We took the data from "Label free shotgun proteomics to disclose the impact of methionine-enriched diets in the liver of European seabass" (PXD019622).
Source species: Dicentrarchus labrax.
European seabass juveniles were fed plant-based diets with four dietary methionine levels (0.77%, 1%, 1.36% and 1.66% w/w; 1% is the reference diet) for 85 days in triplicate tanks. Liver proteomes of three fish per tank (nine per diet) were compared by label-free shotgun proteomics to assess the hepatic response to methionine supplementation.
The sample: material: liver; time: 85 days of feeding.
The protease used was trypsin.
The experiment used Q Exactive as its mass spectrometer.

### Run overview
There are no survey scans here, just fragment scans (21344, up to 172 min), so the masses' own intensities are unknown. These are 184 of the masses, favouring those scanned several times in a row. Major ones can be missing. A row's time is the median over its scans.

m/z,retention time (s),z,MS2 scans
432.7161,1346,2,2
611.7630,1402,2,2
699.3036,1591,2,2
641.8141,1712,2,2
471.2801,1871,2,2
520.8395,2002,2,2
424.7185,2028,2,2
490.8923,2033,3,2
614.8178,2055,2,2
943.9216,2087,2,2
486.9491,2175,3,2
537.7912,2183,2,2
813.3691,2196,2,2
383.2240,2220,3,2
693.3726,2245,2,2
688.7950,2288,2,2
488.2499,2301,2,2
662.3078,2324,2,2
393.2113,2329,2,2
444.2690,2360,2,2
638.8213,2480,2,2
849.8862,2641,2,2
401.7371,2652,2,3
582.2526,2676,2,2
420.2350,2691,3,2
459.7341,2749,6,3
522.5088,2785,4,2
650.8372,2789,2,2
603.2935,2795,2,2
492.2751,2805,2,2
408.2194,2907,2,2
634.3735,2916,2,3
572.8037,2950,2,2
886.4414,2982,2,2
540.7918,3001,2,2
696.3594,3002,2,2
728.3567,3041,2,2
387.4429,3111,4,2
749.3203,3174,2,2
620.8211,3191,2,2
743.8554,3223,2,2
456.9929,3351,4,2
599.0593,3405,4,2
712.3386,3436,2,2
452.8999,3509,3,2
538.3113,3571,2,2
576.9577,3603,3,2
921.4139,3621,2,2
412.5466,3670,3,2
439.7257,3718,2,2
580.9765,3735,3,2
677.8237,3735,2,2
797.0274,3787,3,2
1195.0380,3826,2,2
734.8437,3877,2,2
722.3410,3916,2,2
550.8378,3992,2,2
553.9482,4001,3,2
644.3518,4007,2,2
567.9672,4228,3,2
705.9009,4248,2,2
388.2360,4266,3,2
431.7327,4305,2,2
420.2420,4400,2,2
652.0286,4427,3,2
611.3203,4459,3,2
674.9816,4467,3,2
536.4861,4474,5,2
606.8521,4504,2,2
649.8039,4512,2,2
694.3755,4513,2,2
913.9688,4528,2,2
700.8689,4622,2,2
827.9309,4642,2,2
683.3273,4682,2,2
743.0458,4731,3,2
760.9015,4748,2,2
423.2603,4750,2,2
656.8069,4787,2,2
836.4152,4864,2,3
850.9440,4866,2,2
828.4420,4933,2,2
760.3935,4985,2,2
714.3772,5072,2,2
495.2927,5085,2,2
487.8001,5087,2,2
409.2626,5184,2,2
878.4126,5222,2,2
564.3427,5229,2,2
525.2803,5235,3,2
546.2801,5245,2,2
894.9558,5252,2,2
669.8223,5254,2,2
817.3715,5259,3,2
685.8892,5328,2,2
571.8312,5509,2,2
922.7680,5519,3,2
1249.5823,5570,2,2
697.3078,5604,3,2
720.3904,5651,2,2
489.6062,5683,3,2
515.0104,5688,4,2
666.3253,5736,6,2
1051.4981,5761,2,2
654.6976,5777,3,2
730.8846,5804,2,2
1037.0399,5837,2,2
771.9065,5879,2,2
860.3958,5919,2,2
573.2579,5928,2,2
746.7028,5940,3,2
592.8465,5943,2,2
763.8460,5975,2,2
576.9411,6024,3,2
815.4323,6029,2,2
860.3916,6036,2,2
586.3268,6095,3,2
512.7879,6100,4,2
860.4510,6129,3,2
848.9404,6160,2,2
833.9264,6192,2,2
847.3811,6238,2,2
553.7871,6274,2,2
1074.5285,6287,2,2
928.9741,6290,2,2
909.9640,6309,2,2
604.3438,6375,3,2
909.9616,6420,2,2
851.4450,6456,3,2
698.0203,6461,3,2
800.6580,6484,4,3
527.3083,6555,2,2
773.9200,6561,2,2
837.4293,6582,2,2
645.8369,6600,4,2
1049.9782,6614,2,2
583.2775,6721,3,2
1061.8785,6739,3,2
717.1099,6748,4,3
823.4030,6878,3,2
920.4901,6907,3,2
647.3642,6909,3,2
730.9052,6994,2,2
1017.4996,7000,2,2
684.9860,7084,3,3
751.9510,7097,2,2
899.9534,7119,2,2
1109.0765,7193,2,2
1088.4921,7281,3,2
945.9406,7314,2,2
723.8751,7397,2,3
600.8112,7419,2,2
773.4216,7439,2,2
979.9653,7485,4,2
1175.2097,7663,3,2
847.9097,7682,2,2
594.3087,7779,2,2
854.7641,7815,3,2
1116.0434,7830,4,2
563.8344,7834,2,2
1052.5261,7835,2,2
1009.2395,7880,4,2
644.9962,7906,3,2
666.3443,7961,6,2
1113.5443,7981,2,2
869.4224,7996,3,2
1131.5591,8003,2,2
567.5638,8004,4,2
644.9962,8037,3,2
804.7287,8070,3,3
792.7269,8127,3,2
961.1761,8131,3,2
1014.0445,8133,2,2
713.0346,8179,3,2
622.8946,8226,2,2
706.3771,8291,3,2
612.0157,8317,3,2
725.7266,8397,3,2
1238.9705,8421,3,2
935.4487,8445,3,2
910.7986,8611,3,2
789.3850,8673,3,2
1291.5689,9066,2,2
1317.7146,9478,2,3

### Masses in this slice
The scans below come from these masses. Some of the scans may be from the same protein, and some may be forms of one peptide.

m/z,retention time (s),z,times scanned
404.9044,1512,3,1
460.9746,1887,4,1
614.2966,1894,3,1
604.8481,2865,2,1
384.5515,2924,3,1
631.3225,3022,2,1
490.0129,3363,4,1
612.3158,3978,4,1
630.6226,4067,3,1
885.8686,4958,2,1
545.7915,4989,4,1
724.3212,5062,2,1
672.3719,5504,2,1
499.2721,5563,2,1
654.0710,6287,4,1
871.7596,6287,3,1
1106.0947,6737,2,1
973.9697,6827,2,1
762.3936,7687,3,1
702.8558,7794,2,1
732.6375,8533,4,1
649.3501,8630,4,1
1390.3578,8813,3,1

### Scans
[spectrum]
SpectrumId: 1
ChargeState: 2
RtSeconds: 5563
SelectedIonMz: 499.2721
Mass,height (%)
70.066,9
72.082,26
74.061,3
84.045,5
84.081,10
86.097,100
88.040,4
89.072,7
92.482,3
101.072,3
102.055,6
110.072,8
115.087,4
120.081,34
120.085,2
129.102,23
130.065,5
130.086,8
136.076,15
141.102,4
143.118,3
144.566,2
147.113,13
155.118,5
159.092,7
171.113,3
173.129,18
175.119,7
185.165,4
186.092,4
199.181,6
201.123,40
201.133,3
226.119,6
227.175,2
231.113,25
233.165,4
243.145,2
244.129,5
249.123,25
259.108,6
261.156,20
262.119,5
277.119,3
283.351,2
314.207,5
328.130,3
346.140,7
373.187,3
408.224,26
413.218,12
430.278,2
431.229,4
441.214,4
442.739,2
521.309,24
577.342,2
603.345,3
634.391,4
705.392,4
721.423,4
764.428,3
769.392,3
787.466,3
Potential peptides:
1. EFSIIFNK (0.99)
Source protein: Frataxin, mitochondrial (fxn, A0A8P4KC97)
Matched peaks: y1 = 147.113; y2 = 261.156; y3 = 408.224; y4 = 521.309; y5 = 634.391; y6 = 721.423; b2 = 277.119; y1-18 = 129.102; y1-17 = 130.086; y2-18 = 243.145; y2-17 = 244.129; b2-18 = 259.108; b3-18 = 346.140; a1 = 102.055; a2 = 249.123; int(SI-28) = 173.129; int(II-28) = 199.181; int(SI) = 201.123; int(II) = 227.175; int(FN) = 262.119; int(SII) = 314.207; imm(E-18) = 84.045; imm(K-17) = 84.081; imm(L/I) = 86.097; imm(F) = 120.081

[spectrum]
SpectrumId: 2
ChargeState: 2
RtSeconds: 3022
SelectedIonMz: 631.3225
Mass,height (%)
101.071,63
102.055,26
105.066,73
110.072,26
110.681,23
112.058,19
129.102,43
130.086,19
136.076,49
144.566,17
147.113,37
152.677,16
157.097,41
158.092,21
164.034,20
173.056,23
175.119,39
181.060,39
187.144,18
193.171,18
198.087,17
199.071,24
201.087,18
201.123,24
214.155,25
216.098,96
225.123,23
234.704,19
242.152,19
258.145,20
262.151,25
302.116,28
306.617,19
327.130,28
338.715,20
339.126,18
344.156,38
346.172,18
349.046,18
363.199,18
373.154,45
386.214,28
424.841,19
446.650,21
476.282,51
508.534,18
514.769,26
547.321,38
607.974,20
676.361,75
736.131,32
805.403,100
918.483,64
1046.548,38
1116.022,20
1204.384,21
Potential peptides:
1. SQQLEEALTSR (0.99)
Source protein: Plectin (A0A8C4ESC3)
Matched peaks: y1 = 175.119; y2 = 262.151; y3 = 363.199; y4 = 476.282; y5 = 547.321; y6 = 676.361; y7 = 805.403; y8 = 918.483; y9 = 1046.548; b2 = 216.098; b3 = 344.156; y1-17 = 158.092; y3-17 = 346.172; y9-18(2+) = 514.769; b2-18 = 198.087; b2-17 = 199.071; b3-17 = 327.130; int(EA) = 201.087; int(QL-28) = 214.155; int(QL) = 242.152; imm(Q) = 101.071; imm(E) = 102.055

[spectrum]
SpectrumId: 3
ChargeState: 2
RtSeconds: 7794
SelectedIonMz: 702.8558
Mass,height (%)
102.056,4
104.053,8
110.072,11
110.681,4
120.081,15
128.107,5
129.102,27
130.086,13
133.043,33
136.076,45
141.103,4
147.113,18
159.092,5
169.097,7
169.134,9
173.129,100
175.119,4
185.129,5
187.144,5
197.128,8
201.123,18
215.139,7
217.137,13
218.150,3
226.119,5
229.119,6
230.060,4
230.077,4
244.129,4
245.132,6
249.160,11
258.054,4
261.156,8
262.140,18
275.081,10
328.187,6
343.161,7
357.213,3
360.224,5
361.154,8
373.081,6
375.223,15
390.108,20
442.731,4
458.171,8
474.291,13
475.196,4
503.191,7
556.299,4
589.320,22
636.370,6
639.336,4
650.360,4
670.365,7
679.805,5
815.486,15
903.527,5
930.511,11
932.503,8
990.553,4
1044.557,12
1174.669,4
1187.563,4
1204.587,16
Potential peptides:
1. SIC[Carbamidomethyl]NDILDVLDK (0.99)
Source protein: 14-3-3 protein epsilon (LOC127364314, A0A8C4E4C8)
Matched peaks: y1 = 147.113; y2 = 262.140; y3 = 375.223; y4 = 474.291; y5 = 589.320; y7 = 815.486; y8 = 930.511; y9 = 1044.557; y10 = 1204.587; b2 = 201.123; b3 = 361.154; b4 = 475.196; y1-18 = 129.102; y1-17 = 130.086; y2-18 = 244.129; y3-18 = 357.213; y10-17 = 1187.563; b4-17 = 458.171; a2 = 173.129; int(DI) = 229.119; int(ND) = 230.077; int(C[Carbamidomethyl]N) = 275.081; int(LDV) = 328.187; int(NDI) = 343.161; int(C[Carbamidomethyl]ND) = 390.108; int(IC[Carbamidomethyl]ND) = 503.191; imm(C(cam)) = 133.043

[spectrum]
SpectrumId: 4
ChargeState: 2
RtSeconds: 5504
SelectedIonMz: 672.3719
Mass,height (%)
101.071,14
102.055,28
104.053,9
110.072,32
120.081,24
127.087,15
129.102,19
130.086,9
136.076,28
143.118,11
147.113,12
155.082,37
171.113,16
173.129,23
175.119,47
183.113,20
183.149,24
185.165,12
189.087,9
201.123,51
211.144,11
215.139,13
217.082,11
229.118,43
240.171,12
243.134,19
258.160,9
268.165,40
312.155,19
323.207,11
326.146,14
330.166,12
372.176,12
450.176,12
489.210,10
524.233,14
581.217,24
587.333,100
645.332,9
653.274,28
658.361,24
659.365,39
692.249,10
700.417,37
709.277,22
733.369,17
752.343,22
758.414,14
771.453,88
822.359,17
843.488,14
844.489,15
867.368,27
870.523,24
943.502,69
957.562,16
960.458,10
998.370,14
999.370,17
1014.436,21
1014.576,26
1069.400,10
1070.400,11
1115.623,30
Potential peptides:
1. VETGSVALPAIMR (0.99)
Source protein: Talin 1 (A0A8C4IDA6)
Matched peaks: y1 = 175.119; y5 = 587.333; y6 = 700.417; y7 = 771.453; y8 = 870.523; y9 = 957.562; y10 = 1014.576; y11 = 1115.623; b2 = 229.118; b3 = 330.166; b3-18 = 312.155; a2 = 201.123; imm(E) = 102.055; imm(M) = 104.053

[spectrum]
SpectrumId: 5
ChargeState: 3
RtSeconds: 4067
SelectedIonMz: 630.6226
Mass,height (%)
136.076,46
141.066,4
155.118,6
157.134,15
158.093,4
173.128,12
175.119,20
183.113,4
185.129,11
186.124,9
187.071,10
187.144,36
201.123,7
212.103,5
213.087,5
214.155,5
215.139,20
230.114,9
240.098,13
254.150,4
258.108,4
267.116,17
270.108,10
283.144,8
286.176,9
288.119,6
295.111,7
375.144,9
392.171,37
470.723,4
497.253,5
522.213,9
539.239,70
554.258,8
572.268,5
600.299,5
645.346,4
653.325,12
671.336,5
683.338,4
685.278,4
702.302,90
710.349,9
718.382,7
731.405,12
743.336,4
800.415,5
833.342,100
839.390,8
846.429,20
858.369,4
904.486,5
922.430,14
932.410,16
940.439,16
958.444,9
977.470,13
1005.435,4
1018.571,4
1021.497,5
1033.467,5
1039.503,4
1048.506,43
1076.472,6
Potential peptides:
1. EQGKEVGETVMYFGC[Carbamidomethyl]R (0.99)
Source protein: NADPH--cytochrome P450 reductase (POR, A0A8C4E776)
Matched peaks: y1 = 175.119; y3 = 392.171; y4 = 539.239; y5 = 702.302; y6 = 833.342; y7 = 932.410; y8 = 1033.467; b2 = 258.108; b5 = 572.268; b6 = 671.336; b9 = 958.444; b15(2+) = 858.369; y1-17 = 158.093; y3-17 = 375.144; y4-17 = 522.213; y5-17 = 685.278; b2-18 = 240.098; b5-18 = 554.258; b6-18 = 653.325; b7-18 = 710.349; b8-18 = 839.390; b9-18 = 940.439; b9-18(2+) = 470.723; b10-18 = 1039.503; a2 = 230.114; int(TV-28) = 173.128; int(TV-18) = 183.113; int(GK) = 186.124; int(GE) = 187.071; int(TV) = 201.123; int(MY-28) = 267.116; int(GET-18) = 270.108; int(GET) = 288.119; int(MY) = 295.111; imm(Y) = 136.076

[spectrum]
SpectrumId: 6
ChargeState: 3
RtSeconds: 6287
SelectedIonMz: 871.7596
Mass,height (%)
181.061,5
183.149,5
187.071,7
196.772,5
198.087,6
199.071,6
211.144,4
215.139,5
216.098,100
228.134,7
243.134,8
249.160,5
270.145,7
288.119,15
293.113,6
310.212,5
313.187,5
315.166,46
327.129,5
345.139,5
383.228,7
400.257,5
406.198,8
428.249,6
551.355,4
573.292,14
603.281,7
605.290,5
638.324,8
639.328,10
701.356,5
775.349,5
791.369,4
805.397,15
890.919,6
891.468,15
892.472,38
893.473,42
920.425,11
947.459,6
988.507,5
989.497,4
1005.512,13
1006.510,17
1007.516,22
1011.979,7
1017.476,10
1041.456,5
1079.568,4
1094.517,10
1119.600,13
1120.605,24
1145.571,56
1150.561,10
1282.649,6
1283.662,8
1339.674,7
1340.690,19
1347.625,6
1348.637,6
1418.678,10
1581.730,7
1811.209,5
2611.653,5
Potential peptides:
1. TNVLYELAQYASDPKDQENMRK (0.99)
Source protein: NADPH--cytochrome P450 reductase (POR, A0A8C4E776)
Matched peaks: y6 = 805.397; y7 = 920.425; y9 = 1145.571; y9(2+) = 573.292; y11 = 1347.625; y12 = 1418.678; y13 = 1581.730; y13(2+) = 791.369; y15(2+) = 890.919; y16(2+) = 947.459; y17(2+) = 1011.979; b2 = 216.098; b3 = 315.166; b4 = 428.249; b2-18 = 198.087; b2-17 = 199.071; a4 = 400.257; int(EL-28) = 215.139; int(EL) = 243.134; int(YE) = 293.113; int(LAQ) = 313.187; int(LYE) = 406.198; y11 M+1 = 1348.637

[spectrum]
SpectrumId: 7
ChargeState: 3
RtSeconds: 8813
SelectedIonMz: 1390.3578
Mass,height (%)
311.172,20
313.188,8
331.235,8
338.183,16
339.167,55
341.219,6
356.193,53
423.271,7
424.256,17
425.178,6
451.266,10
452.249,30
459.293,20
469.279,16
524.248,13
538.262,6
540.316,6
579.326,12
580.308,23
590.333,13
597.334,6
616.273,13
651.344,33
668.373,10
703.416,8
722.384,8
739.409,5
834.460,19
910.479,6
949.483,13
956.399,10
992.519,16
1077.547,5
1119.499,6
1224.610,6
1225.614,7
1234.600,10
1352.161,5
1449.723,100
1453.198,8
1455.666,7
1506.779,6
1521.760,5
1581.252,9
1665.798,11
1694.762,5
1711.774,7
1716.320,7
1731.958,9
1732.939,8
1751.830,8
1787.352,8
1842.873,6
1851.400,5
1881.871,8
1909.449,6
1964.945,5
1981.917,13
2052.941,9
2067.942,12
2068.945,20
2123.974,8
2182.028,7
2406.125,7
Potential peptides:
1. QNLLQAAGNVGQASGELLSHIGETDTDPQFQDMLMQLAK (0.90)
Source protein: Talin 1 (A0A8C4IDA6)
Matched peaks: y3 = 331.235; y4 = 459.293; y5 = 590.333; y6 = 703.416; y7 = 834.460; y8 = 949.483; y9 = 1077.547; y10 = 1224.610; y12 = 1449.723; y14 = 1665.798; y16 = 1881.871; y18 = 2067.942; b3 = 356.193; b4 = 469.279; b5 = 597.334; b6 = 668.373; b7 = 739.409; b9 = 910.479; b3-18 = 338.183; b3-17 = 339.167; b4-18 = 451.266; b4-17 = 452.249; b5-18 = 579.326; b5-17 = 580.308; b6-17 = 651.344; b7-17 = 722.384; b10-17 = 992.519; b27-17(2+) = 1352.161; int(LQA) = 313.188; int(NLL) = 341.219; int(PQFQD) = 616.273; y10 M+1 = 1225.614; y18 M+1 = 2068.945

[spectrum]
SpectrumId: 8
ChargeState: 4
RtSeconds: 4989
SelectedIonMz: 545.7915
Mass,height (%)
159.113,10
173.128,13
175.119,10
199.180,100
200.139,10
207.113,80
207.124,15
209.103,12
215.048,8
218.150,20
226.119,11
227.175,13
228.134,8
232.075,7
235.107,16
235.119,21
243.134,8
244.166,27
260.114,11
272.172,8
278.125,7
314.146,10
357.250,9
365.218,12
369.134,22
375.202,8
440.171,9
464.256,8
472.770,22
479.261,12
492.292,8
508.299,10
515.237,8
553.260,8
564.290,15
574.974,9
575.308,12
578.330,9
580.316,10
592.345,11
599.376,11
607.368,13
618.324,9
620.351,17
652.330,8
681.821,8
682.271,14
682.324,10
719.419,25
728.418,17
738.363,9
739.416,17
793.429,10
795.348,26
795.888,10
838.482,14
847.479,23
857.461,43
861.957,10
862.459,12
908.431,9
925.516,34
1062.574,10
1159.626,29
Potential peptides:
1. LIAC[Carbamidomethyl]HAQNLPHSVFLNFAK (0.99)
Source protein: Farnesyl pyrophosphate synthase (fdps, A0A8C4EZ64)
Matched peaks: y2 = 218.150; y3 = 365.218; y4 = 479.261; y5 = 592.345; y6 = 739.416; y7 = 838.482; y8 = 925.516; y9 = 1062.574; y10 = 1159.626; y10(2+) = 580.316; y14(2+) = 793.429; y15(2+) = 861.957; y15(3+) = 574.974; b2 = 227.175; y2-18 = 200.139; a2 = 199.180; int(AQN) = 314.146; int(AC[Carbamidomethyl]H) = 369.134; int(FLN) = 375.202; int(AC[Carbamidomethyl]HA) = 440.171; y15(3+) M+1 = 575.308; y15(2+) M+1 = 862.459

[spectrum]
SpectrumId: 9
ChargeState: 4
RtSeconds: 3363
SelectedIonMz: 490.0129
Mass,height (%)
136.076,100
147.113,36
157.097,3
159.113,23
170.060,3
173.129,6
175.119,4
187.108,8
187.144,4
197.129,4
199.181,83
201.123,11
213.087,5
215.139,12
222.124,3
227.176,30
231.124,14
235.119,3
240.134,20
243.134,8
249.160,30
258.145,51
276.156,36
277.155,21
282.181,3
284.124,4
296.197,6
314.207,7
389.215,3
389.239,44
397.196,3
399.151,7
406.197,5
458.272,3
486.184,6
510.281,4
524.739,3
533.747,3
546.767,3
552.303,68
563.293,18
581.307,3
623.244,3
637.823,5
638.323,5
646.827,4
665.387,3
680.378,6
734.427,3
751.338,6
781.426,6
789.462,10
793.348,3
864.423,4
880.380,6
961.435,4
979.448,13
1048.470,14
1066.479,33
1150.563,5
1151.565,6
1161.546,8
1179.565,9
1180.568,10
Potential peptides:
1. IISVEKHPDADSLYLEK (0.99)
Source protein: Tyrosine--tRNA ligase (yars1, A0A8C4F954)
Matched peaks: y1 = 147.113; y2 = 276.156; y3 = 389.239; y4 = 552.303; y5 = 665.387; y10 = 1150.563; b2 = 227.176; b3 = 314.207; b9(2+) = 510.281; b12(2+) = 646.827; y2-18 = 258.145; b3-18 = 296.197; b7-18 = 789.462; b12-18(2+) = 637.823; a2 = 199.181; int(SV-28) = 159.113; int(IS-28) = 173.129; int(SV) = 187.108; int(IS) = 201.123; int(PD) = 213.087; int(LE-28) = 215.139; int(HP) = 235.119; int(LE) = 243.134; int(LY-28) = 249.160; int(LY) = 277.155; int(PDA) = 284.124; int(PDAD) = 399.151; int(YLE) = 406.197; int(PDADS) = 486.184; imm(Y) = 136.076; b12-18(2+) M+1 = 638.323; y10 M+1 = 1151.565

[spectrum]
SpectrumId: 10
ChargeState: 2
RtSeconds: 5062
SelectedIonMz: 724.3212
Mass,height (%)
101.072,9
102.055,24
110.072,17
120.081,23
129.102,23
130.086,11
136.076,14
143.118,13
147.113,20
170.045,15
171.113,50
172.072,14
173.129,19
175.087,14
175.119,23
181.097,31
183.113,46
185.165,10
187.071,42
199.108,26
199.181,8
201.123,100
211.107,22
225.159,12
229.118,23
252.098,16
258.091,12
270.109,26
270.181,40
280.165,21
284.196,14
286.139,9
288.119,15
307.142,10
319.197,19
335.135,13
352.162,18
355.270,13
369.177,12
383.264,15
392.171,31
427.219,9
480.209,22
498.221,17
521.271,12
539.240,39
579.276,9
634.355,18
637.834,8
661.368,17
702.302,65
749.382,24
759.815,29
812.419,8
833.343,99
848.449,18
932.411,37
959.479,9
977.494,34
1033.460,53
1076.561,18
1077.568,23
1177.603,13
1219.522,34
Compared with scan 5, this peptide measures about 442.22 Da lighter. The peaks in common include scan 5's y1, y3, y4, y5, y6, y7 and y8. Moved by the same mass: scan 5's b6 to 229.118 (b2 here).
Potential peptides:
1. EVGETVMYFGC[Carbamidomethyl]R (0.99)
Source protein: NADPH--cytochrome P450 reductase (POR, A0A8C4E776)
Matched peaks: y1 = 175.119; y3 = 392.171; y4 = 539.240; y5 = 702.302; y6 = 833.343; y7 = 932.411; y8 = 1033.460; y10 = 1219.522; b2 = 229.118; b3 = 286.139; b2-18 = 211.107; b5-18 = 498.221; a1 = 102.055; a2 = 201.123; int(GE) = 187.071; int(GET-18) = 270.109; int(GET) = 288.119; imm(F) = 120.081; imm(Y) = 136.076

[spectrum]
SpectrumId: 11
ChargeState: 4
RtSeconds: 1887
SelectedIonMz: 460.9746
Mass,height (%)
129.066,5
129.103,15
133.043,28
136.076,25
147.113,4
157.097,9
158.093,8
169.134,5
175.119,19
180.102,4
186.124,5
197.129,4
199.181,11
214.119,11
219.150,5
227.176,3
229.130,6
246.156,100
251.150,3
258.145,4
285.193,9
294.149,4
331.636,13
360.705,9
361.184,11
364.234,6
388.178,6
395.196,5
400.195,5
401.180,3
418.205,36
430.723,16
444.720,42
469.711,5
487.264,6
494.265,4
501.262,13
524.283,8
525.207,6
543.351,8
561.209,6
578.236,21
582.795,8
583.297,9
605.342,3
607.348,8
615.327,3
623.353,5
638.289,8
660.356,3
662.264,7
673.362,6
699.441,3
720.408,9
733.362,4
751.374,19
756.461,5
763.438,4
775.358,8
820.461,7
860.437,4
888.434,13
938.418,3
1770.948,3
Potential peptides:
1. LIHSDNAHIYVC[Carbamidomethyl]GDAR (0.99)
Source protein: NADPH--cytochrome P450 reductase (POR, A0A8C4E776)
Matched peaks: y1 = 175.119; y2 = 246.156; y3 = 361.184; y4 = 418.205; y5 = 578.236; b2 = 227.176; b3 = 364.234; b7 = 751.374; b8 = 888.434; b8(2+) = 444.720; b9(2+) = 501.262; b10(2+) = 582.795; y1-17 = 158.093; y2-17 = 229.130; y4-18 = 400.195; y4-17 = 401.180; y5-17 = 561.209; b7-18 = 733.362; a2 = 199.181; a8 = 860.437; int(IH) = 251.150; imm(C(cam)) = 133.043; imm(Y) = 136.076; b10(2+) M+1 = 583.297

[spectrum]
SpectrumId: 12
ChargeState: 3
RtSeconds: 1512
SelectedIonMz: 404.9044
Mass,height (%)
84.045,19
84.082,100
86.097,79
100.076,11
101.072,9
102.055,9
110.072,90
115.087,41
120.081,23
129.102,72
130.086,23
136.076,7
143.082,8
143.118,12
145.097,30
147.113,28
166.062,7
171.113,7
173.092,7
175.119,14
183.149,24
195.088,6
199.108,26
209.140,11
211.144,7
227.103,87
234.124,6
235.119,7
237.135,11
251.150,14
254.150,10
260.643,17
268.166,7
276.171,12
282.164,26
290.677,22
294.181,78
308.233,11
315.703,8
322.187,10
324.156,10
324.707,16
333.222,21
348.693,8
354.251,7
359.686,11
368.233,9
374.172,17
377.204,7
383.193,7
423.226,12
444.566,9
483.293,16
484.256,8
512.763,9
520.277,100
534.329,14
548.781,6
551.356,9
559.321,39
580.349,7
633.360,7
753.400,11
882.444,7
Potential peptides:
1. KKPEPLPEFK (0.99)
Source protein: NADPH--cytochrome P450 reductase (POR, A0A8C4E776)
Matched peaks: y1 = 147.113; y2 = 294.181; y3 = 423.226; y4 = 520.277; y4(2+) = 260.643; y5 = 633.360; b2(2+) = 129.102; b3 = 354.251; b4 = 483.293; b5 = 580.349; b5(2+) = 290.677; y1-17 = 130.086; y2-18 = 276.171; b5-17(2+) = 282.164; int(PEP) = 324.156; int(PEF) = 374.172; imm(E-18) = 84.045; imm(K-17) = 84.082; imm(L/I) = 86.097; imm(E) = 102.055; imm(F) = 120.081

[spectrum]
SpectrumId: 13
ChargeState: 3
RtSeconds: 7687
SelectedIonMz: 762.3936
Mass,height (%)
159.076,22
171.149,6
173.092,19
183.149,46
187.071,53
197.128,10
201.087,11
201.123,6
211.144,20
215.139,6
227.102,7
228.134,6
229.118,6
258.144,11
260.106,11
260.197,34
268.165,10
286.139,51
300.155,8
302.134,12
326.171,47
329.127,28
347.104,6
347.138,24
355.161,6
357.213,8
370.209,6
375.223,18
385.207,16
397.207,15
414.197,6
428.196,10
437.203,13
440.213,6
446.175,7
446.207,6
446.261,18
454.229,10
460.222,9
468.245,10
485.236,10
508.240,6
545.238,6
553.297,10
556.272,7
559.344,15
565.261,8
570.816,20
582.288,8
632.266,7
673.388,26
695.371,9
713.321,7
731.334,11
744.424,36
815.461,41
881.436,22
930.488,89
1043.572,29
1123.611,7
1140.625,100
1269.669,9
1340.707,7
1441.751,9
Potential peptides: not identified

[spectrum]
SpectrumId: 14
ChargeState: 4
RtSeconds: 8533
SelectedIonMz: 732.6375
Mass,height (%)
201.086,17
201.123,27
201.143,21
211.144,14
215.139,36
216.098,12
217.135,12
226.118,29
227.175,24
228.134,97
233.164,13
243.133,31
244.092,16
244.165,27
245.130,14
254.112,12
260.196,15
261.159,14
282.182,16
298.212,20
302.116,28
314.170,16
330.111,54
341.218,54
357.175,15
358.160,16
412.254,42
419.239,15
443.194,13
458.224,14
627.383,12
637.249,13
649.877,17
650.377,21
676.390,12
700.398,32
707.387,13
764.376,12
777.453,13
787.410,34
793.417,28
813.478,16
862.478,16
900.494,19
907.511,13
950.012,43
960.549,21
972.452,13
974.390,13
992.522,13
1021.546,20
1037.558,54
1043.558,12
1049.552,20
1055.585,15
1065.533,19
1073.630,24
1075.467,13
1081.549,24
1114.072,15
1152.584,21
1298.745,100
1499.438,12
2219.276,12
Potential peptides:
1. NILAILEDM[Oxidation]PSLRPPVDHLC[Carbamidomethyl]ELLPR (0.90)
Source protein: NADPH--cytochrome P450 reductase (POR, A0A8C4E776)
Matched peaks: y5 = 627.383; y6 = 787.410; y7 = 900.494; y8 = 1037.558; y9 = 1152.584; y16(2+) = 950.012; b2 = 228.134; b3 = 341.218; b4 = 412.254; int(ILA) = 298.212; int(LED) = 358.160

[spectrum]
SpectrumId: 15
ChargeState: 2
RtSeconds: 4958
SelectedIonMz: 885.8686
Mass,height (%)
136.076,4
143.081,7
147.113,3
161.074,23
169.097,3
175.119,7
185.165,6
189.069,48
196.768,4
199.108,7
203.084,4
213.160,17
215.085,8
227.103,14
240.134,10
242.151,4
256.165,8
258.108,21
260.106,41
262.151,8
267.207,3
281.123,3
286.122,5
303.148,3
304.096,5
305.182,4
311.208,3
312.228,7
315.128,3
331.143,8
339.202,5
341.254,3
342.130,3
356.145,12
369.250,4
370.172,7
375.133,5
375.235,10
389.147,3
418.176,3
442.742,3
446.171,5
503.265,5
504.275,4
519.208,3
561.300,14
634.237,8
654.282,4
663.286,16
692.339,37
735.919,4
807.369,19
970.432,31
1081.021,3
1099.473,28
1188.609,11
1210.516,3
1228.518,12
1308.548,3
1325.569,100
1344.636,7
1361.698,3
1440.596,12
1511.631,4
Potential peptides:
1. GMAADPEEYDMGELSR (0.99)
Source protein: NADPH--cytochrome P450 reductase (POR, A0A8C4E776)
Matched peaks: y1 = 175.119; y2 = 262.151; y3 = 375.235; y4 = 504.275; y5 = 561.300; y6 = 692.339; y7 = 807.369; y8 = 970.432; y9 = 1099.473; y10 = 1228.518; y11 = 1325.569; y11(2+) = 663.286; y12 = 1440.596; y13 = 1511.631; b2 = 189.069; b3 = 260.106; b4 = 331.143; b5 = 446.171; y11-17 = 1308.548; y11-18(2+) = 654.282; a2 = 161.074; a4 = 303.148; a5 = 418.176; int(AA) = 143.081; int(PE-28) = 199.108; int(MA) = 203.084; int(PE) = 227.103; int(AAD) = 258.108; int(DMG) = 304.096; int(DPE) = 342.130; int(PEE) = 356.145; int(MAAD) = 389.147; int(PEEY) = 519.208; int(PEEYD) = 634.237; imm(Y) = 136.076
Further peaks fit a co-eluting peptide: VGVLQPAAVSVYEPNHQYTTPC[Carbamidomethyl]VK, 3+, precursor 886.45. Ions: y1 = 147.113; b3 = 256.165; b4 = 369.250; y4 = 503.265; y11 = 1344.636

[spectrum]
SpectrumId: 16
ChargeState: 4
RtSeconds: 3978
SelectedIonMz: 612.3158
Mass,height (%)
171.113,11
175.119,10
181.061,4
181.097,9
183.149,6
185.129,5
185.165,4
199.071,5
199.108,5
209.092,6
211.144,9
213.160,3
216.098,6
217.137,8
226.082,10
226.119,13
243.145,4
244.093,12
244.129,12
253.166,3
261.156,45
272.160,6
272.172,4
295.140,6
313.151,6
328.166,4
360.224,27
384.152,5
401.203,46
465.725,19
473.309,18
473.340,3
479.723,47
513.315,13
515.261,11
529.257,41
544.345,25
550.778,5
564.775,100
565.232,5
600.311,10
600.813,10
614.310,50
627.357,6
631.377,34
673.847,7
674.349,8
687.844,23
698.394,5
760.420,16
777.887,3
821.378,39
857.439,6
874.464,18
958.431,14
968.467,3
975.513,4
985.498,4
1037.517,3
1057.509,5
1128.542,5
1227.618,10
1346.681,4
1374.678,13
Potential peptides:
1. IRYESGDHVAVFPTNESALVNK (0.99)
Source protein: NADPH--cytochrome P450 reductase (POR, A0A8C4E776)
Matched peaks: y2 = 261.156; y3 = 360.224; y4 = 473.309; y5 = 544.345; y6 = 631.377; y7 = 760.420; y8 = 874.464; y9 = 975.513; b7 = 821.378; b8 = 958.431; b8(2+) = 479.723; b9 = 1057.509; b9(2+) = 529.257; b10 = 1128.542; b10(2+) = 564.775; b11 = 1227.618; b11(2+) = 614.310; b12 = 1374.678; b12(2+) = 687.844; y2-18 = 243.145; y2-17 = 244.129; y8-17 = 857.439; b2-17 = 253.166; b14-18(2+) = 777.887; a12 = 1346.681; int(VA) = 171.113; int(PT-18) = 181.097; int(AL) = 185.129; int(LV-28) = 185.165; int(PT) = 199.108; int(LV) = 213.160; int(TN) = 216.098; int(NE-18) = 226.082; int(NE) = 244.093; int(SAL) = 272.160; int(PTN-18) = 295.140; int(PTN) = 313.151; int(ESAL) = 401.203

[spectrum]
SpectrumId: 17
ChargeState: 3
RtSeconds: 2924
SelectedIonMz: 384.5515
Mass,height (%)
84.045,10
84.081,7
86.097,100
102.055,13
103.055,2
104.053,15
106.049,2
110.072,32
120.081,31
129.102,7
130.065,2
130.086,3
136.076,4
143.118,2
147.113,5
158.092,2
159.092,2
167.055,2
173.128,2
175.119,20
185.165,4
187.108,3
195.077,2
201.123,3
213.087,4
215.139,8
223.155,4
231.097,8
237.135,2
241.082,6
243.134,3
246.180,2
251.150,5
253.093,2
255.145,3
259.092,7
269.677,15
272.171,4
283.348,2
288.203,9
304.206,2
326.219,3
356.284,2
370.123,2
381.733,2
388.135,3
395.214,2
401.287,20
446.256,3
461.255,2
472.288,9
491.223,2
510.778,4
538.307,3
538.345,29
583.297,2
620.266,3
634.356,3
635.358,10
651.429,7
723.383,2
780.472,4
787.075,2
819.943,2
Potential peptides:
1. IEEEIHIIR (0.99)
Source protein: Plectin (A0A8C4ESC3)
Matched peaks: y1 = 175.119; y2 = 288.203; y3 = 401.287; y4 = 538.345; y4(2+) = 269.677; y5 = 651.429; y5(2+) = 326.219; y6 = 780.472; b2 = 243.134; y1-17 = 158.092; y6-18(2+) = 381.733; y7-18(2+) = 446.256; y8-18(2+) = 510.778; a2 = 215.139; int(IH-28) = 223.155; int(EE-28) = 231.097; int(EE-18) = 241.082; int(IH) = 251.150; int(EE) = 259.092; int(EEE-18) = 370.123; int(EEE) = 388.135; imm(E-18) = 84.045; imm(L/I) = 86.097; imm(E) = 102.055; imm(H) = 110.072

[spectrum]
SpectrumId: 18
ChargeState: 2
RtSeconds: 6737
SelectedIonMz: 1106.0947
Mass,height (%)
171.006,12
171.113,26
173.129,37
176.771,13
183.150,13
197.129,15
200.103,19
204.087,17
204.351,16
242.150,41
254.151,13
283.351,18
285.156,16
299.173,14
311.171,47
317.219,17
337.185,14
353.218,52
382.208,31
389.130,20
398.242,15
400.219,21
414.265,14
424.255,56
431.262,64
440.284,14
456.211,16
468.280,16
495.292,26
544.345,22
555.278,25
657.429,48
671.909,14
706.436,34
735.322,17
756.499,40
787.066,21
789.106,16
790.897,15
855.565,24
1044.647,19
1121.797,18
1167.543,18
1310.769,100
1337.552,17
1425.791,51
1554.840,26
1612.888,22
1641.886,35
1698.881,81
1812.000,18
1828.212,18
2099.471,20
Potential peptides:
1. LGAASLGSEDPETQVVLINAVK (0.99)
Source protein: Talin 1 (A0A8C4IDA6)
Matched peaks: y3 = 317.219; y4 = 431.262; y5 = 544.345; y6 = 657.429; y7 = 756.499; y8 = 855.565; y12 = 1310.769; y13 = 1425.791; y14 = 1554.840; y15 = 1641.886; y16 = 1698.881; b2 = 171.113; b3 = 242.150; b5 = 400.219; b5-18 = 382.208; b6-18 = 495.292; int(GAA) = 200.103; int(NAV) = 285.156; int(INA) = 299.173; int(GSED) = 389.130; int(INAV) = 398.242; int(QVVL) = 440.284; int(PETQ) = 456.211; int(PETQV) = 555.278

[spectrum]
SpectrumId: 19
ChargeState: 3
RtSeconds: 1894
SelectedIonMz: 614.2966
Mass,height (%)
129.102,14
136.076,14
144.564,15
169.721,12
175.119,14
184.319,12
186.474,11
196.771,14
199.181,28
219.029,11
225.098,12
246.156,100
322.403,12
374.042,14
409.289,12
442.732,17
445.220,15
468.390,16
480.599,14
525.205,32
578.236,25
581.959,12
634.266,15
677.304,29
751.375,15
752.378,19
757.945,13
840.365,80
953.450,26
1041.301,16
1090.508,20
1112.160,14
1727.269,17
The same neutral mass as scan 11, in a different charge state and at about the same time. Shared peaks include that scan's b7, y1, y2 and y5.
Potential peptides:
1. LIHSDNAHIYVC[Carbamidomethyl]GDAR (0.90)
Source protein: NADPH--cytochrome P450 reductase (POR, A0A8C4E776)
Matched peaks: y1 = 175.119; y2 = 246.156; y5 = 578.236; y6 = 677.304; y7 = 840.365; y8 = 953.450; y9 = 1090.508; b7 = 751.375; a2 = 199.181; int(HS) = 225.098; imm(Y) = 136.076

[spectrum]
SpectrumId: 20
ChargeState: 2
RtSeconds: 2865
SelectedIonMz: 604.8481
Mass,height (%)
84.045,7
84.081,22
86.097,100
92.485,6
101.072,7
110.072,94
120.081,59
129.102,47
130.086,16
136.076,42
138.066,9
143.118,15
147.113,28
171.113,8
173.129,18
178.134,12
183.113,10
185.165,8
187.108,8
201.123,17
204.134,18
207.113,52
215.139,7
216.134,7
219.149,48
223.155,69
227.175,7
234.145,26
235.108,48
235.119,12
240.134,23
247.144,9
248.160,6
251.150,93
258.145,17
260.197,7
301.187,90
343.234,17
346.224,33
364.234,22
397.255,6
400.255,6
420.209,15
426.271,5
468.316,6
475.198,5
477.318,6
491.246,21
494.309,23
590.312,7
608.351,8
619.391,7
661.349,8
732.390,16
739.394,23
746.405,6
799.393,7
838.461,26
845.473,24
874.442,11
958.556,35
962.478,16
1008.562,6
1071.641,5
Potential peptides:
1. HLILAAVAGESK (0.90)
Source protein: 14-3-3 protein epsilon (LOC127364314, A0A8C4E4C8)
Matched peaks: y1 = 147.113; y2 = 234.145; y4 = 420.209; y5 = 491.246; y6 = 590.312; y7 = 661.349; y8 = 732.390; y9 = 845.473; y10 = 958.556; y11 = 1071.641; b2 = 251.150; b3 = 364.234; b4 = 477.318; b6 = 619.391; y1-18 = 129.102; y1-17 = 130.086; y2-18 = 216.134; b3-18 = 346.224; a2 = 223.155; int(AV-28) = 143.118; int(AV) = 171.113; int(LI) = 227.175; imm(E-18) = 84.045; imm(K-17) = 84.081; imm(L/I) = 86.097; imm(H) = 110.072

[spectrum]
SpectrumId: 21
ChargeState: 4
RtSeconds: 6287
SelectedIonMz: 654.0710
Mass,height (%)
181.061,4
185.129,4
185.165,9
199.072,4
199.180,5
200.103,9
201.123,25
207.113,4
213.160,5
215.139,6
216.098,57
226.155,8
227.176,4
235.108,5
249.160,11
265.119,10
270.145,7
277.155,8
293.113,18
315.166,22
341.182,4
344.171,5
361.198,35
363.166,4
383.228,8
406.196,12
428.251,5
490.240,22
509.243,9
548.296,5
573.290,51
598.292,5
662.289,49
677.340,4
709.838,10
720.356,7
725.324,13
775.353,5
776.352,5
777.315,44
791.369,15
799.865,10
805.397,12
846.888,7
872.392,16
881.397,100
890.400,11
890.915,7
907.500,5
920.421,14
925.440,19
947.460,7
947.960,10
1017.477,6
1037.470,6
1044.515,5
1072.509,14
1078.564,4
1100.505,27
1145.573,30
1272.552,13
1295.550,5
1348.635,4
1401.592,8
Same neutral mass as scan 6, in a different charge state and at about the same time. The peaks in common include scan 6's b4, y6, y7, y9, y9(2+), y13(2+), y15(2+) and y16(2+).
Potential peptides:
1. TNVLYELAQYASDPKDQENMRK (0.99)
Source protein: NADPH--cytochrome P450 reductase (POR, A0A8C4E776)
Matched peaks: y4 = 548.296; y5 = 677.340; y6 = 805.397; y7 = 920.421; y9 = 1145.573; y9(2+) = 573.290; y12(2+) = 709.838; y13(2+) = 791.369; y15(2+) = 890.915; y16(2+) = 947.460; b2 = 216.098; b3 = 315.166; b4 = 428.251; b6 = 720.356; y14-17(2+) = 846.888; b2-17 = 199.072; int(DPK) = 341.182; int(AQY) = 363.166; int(LYE) = 406.196; y16(2+) M+1 = 947.960

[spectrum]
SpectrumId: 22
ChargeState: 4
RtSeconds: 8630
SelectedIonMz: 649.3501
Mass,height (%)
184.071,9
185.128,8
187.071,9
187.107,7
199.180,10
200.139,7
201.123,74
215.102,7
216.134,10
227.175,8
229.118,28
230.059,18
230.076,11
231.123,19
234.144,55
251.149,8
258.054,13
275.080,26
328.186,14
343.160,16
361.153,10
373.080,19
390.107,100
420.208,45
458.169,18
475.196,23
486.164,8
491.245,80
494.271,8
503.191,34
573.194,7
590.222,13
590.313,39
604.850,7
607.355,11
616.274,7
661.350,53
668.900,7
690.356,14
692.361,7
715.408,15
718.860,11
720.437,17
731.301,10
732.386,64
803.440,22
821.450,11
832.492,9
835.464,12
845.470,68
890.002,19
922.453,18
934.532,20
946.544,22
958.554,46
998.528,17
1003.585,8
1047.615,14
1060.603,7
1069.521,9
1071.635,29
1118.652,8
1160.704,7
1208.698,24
Against scan 3, the neutral mass is about 1189.67 Da heavier. Shared peaks include scan 3's b2, b3 and b4.
Potential peptides:
1. SIC[Carbamidomethyl]NDILDVLDKHLILAAVAGESK (0.99)
Source protein: 14-3-3 protein epsilon (LOC127364314, A0A8C4E4C8)
Matched peaks: y2 = 234.144; y4 = 420.208; y5 = 491.245; y6 = 590.313; y7 = 661.350; y8 = 732.386; y9 = 845.470; y10 = 958.554; y11 = 1071.635; y12 = 1208.698; y12(2+) = 604.850; y13(2+) = 668.900; y16(2+) = 832.492; y17(2+) = 890.002; y18(2+) = 946.544; y20(2+) = 1060.603; b2 = 201.123; b3 = 361.153; b4 = 475.196; b5 = 590.222; y2-18 = 216.134; b4-17 = 458.169; b5-17 = 573.194; int(LA) = 185.128; int(GE) = 187.071; int(DV-28) = 187.107; int(IL-28) = 199.180; int(DV) = 215.102; int(IL) = 227.175; int(DI) = 229.118; int(ND) = 230.076; int(HL) = 251.149; int(C[Carbamidomethyl]N) = 275.080; int(LDV) = 328.186; int(NDI) = 343.160; int(C[Carbamidomethyl]ND) = 390.107; int(LDKH) = 494.271; int(IC[Carbamidomethyl]ND) = 503.191

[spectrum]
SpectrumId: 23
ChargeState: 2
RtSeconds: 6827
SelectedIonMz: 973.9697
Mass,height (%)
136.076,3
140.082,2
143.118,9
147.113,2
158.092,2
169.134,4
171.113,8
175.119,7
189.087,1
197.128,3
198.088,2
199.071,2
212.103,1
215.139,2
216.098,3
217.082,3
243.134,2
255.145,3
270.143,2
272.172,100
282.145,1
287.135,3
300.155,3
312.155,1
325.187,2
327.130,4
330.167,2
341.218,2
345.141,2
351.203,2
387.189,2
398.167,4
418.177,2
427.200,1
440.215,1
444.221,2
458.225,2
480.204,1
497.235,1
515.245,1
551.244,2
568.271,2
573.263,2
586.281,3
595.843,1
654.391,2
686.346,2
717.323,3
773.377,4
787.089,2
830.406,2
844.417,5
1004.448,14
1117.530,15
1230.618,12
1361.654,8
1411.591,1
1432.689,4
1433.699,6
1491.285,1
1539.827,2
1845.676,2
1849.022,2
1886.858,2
Potential peptides:
1. GIESQAMLLC[Carbamidomethyl]ASIEGDPR (0.99)
Source protein: Tyrosine--tRNA ligase (yars1, A0A8C4F954)
Matched peaks: y1 = 175.119; y2 = 272.172; y4 = 444.221; y5 = 573.263; y6 = 686.346; y7 = 773.377; y8 = 844.417; y9 = 1004.448; y10 = 1117.530; y11 = 1230.618; y12 = 1361.654; y13 = 1432.689; b2 = 171.113; b3 = 300.155; b4 = 387.189; b5 = 515.245; b6 = 586.281; b7 = 717.323; b8 = 830.406; y1-17 = 158.092; y2-17 = 255.145; b3-18 = 282.145; b5-18 = 497.235; b6-18 = 568.271; a2 = 143.118; int(ES-28) = 189.087; int(SQ-18) = 198.088; int(ES-18) = 199.071; int(IE-28) = 215.139; int(SQ) = 216.098; int(ES) = 217.082; int(IE) = 243.134; int(SQA) = 287.135; int(IES-18) = 312.155; int(ESQ-18) = 327.130; int(IES) = 330.167; int(ESQ) = 345.141; int(SQAM) = 418.177; int(IESQ) = 458.225; y13 M+1 = 1433.699

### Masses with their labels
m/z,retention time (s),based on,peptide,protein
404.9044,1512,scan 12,KKPEPLPEFK,POR
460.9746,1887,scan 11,LIHSDNAHIYVC[Carbamidomethyl]GDAR,POR
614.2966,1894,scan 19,LIHSDNAHIYVC[Carbamidomethyl]GDAR,POR
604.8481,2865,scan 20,HLILAAVAGESK,14-3-3 protein epsilon (A0A8C4E4C8)
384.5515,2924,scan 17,IEEEIHIIR,Plectin (A0A8C4ESC3)
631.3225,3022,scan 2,SQQLEEALTSR,Plectin (A0A8C4ESC3)
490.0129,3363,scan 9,IISVEKHPDADSLYLEK,yars1
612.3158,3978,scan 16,IRYESGDHVAVFPTNESALVNK,POR
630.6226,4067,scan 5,EQGKEVGETVMYFGC[Carbamidomethyl]R,POR
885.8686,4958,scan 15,GMAADPEEYDMGELSR,POR
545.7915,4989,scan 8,LIAC[Carbamidomethyl]HAQNLPHSVFLNFAK,fdps
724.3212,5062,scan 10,EVGETVMYFGC[Carbamidomethyl]R,POR
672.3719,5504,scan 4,VETGSVALPAIMR,Talin 1 (A0A8C4IDA6)
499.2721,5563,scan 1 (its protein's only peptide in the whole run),EFSIIFNK,fxn (rests on one peptide)
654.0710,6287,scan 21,TNVLYELAQYASDPKDQENMRK,POR
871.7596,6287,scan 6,TNVLYELAQYASDPKDQENMRK,POR
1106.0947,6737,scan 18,LGAASLGSEDPETQVVLINAVK,Talin 1 (A0A8C4IDA6)
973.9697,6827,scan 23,GIESQAMLLC[Carbamidomethyl]ASIEGDPR,yars1
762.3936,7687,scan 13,unlabelled,-
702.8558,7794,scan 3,SIC[Carbamidomethyl]NDILDVLDK,14-3-3 protein epsilon (A0A8C4E4C8)
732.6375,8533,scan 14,NILAILEDM[Oxidation]PSLRPPVDHLC[Carbamidomethyl]ELLPR,POR
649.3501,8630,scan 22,SIC[Carbamidomethyl]NDILDVLDKHLILAAVAGESK,14-3-3 protein epsilon (A0A8C4E4C8)
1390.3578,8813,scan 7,QNLLQAAGNVGQASGELLSHIGETDTDPQFQDMLMQLAK,Talin 1 (A0A8C4IDA6)

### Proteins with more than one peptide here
- Scans 2 and 17: 2 peptides of Plectin (A0A8C4ESC3). These scans cover residues 1629-1639 and 1642-1650 of its 4704 residues.
- Scans 3, 20 and 22: 3 peptides of 14-3-3 protein epsilon (LOC127364314, A0A8C4E4C8). These scans cover residues 95-118 of its 246 residues.
- Scans 4, 7 and 18: 3 peptides of Talin 1 (A0A8C4IDA6). These scans cover residues 468-480, 661-699 and 2088-2109 of its 2567 residues.
- Scans 5, 6, 10, 11, 12, 14, 15, 16, 19 and 21: 8 peptides of NADPH--cytochrome P450 reductase (POR, A0A8C4E776). These scans cover residues 49-58, 112-127, 316-337, 387-408, 430-454, 555-570 and 622-637 of its 681 residues.
- Scans 9 and 23: 2 peptides of Tyrosine--tRNA ligase (yars1, A0A8C4F954). These scans cover residues 381-397 and 439-456 of its 534 residues.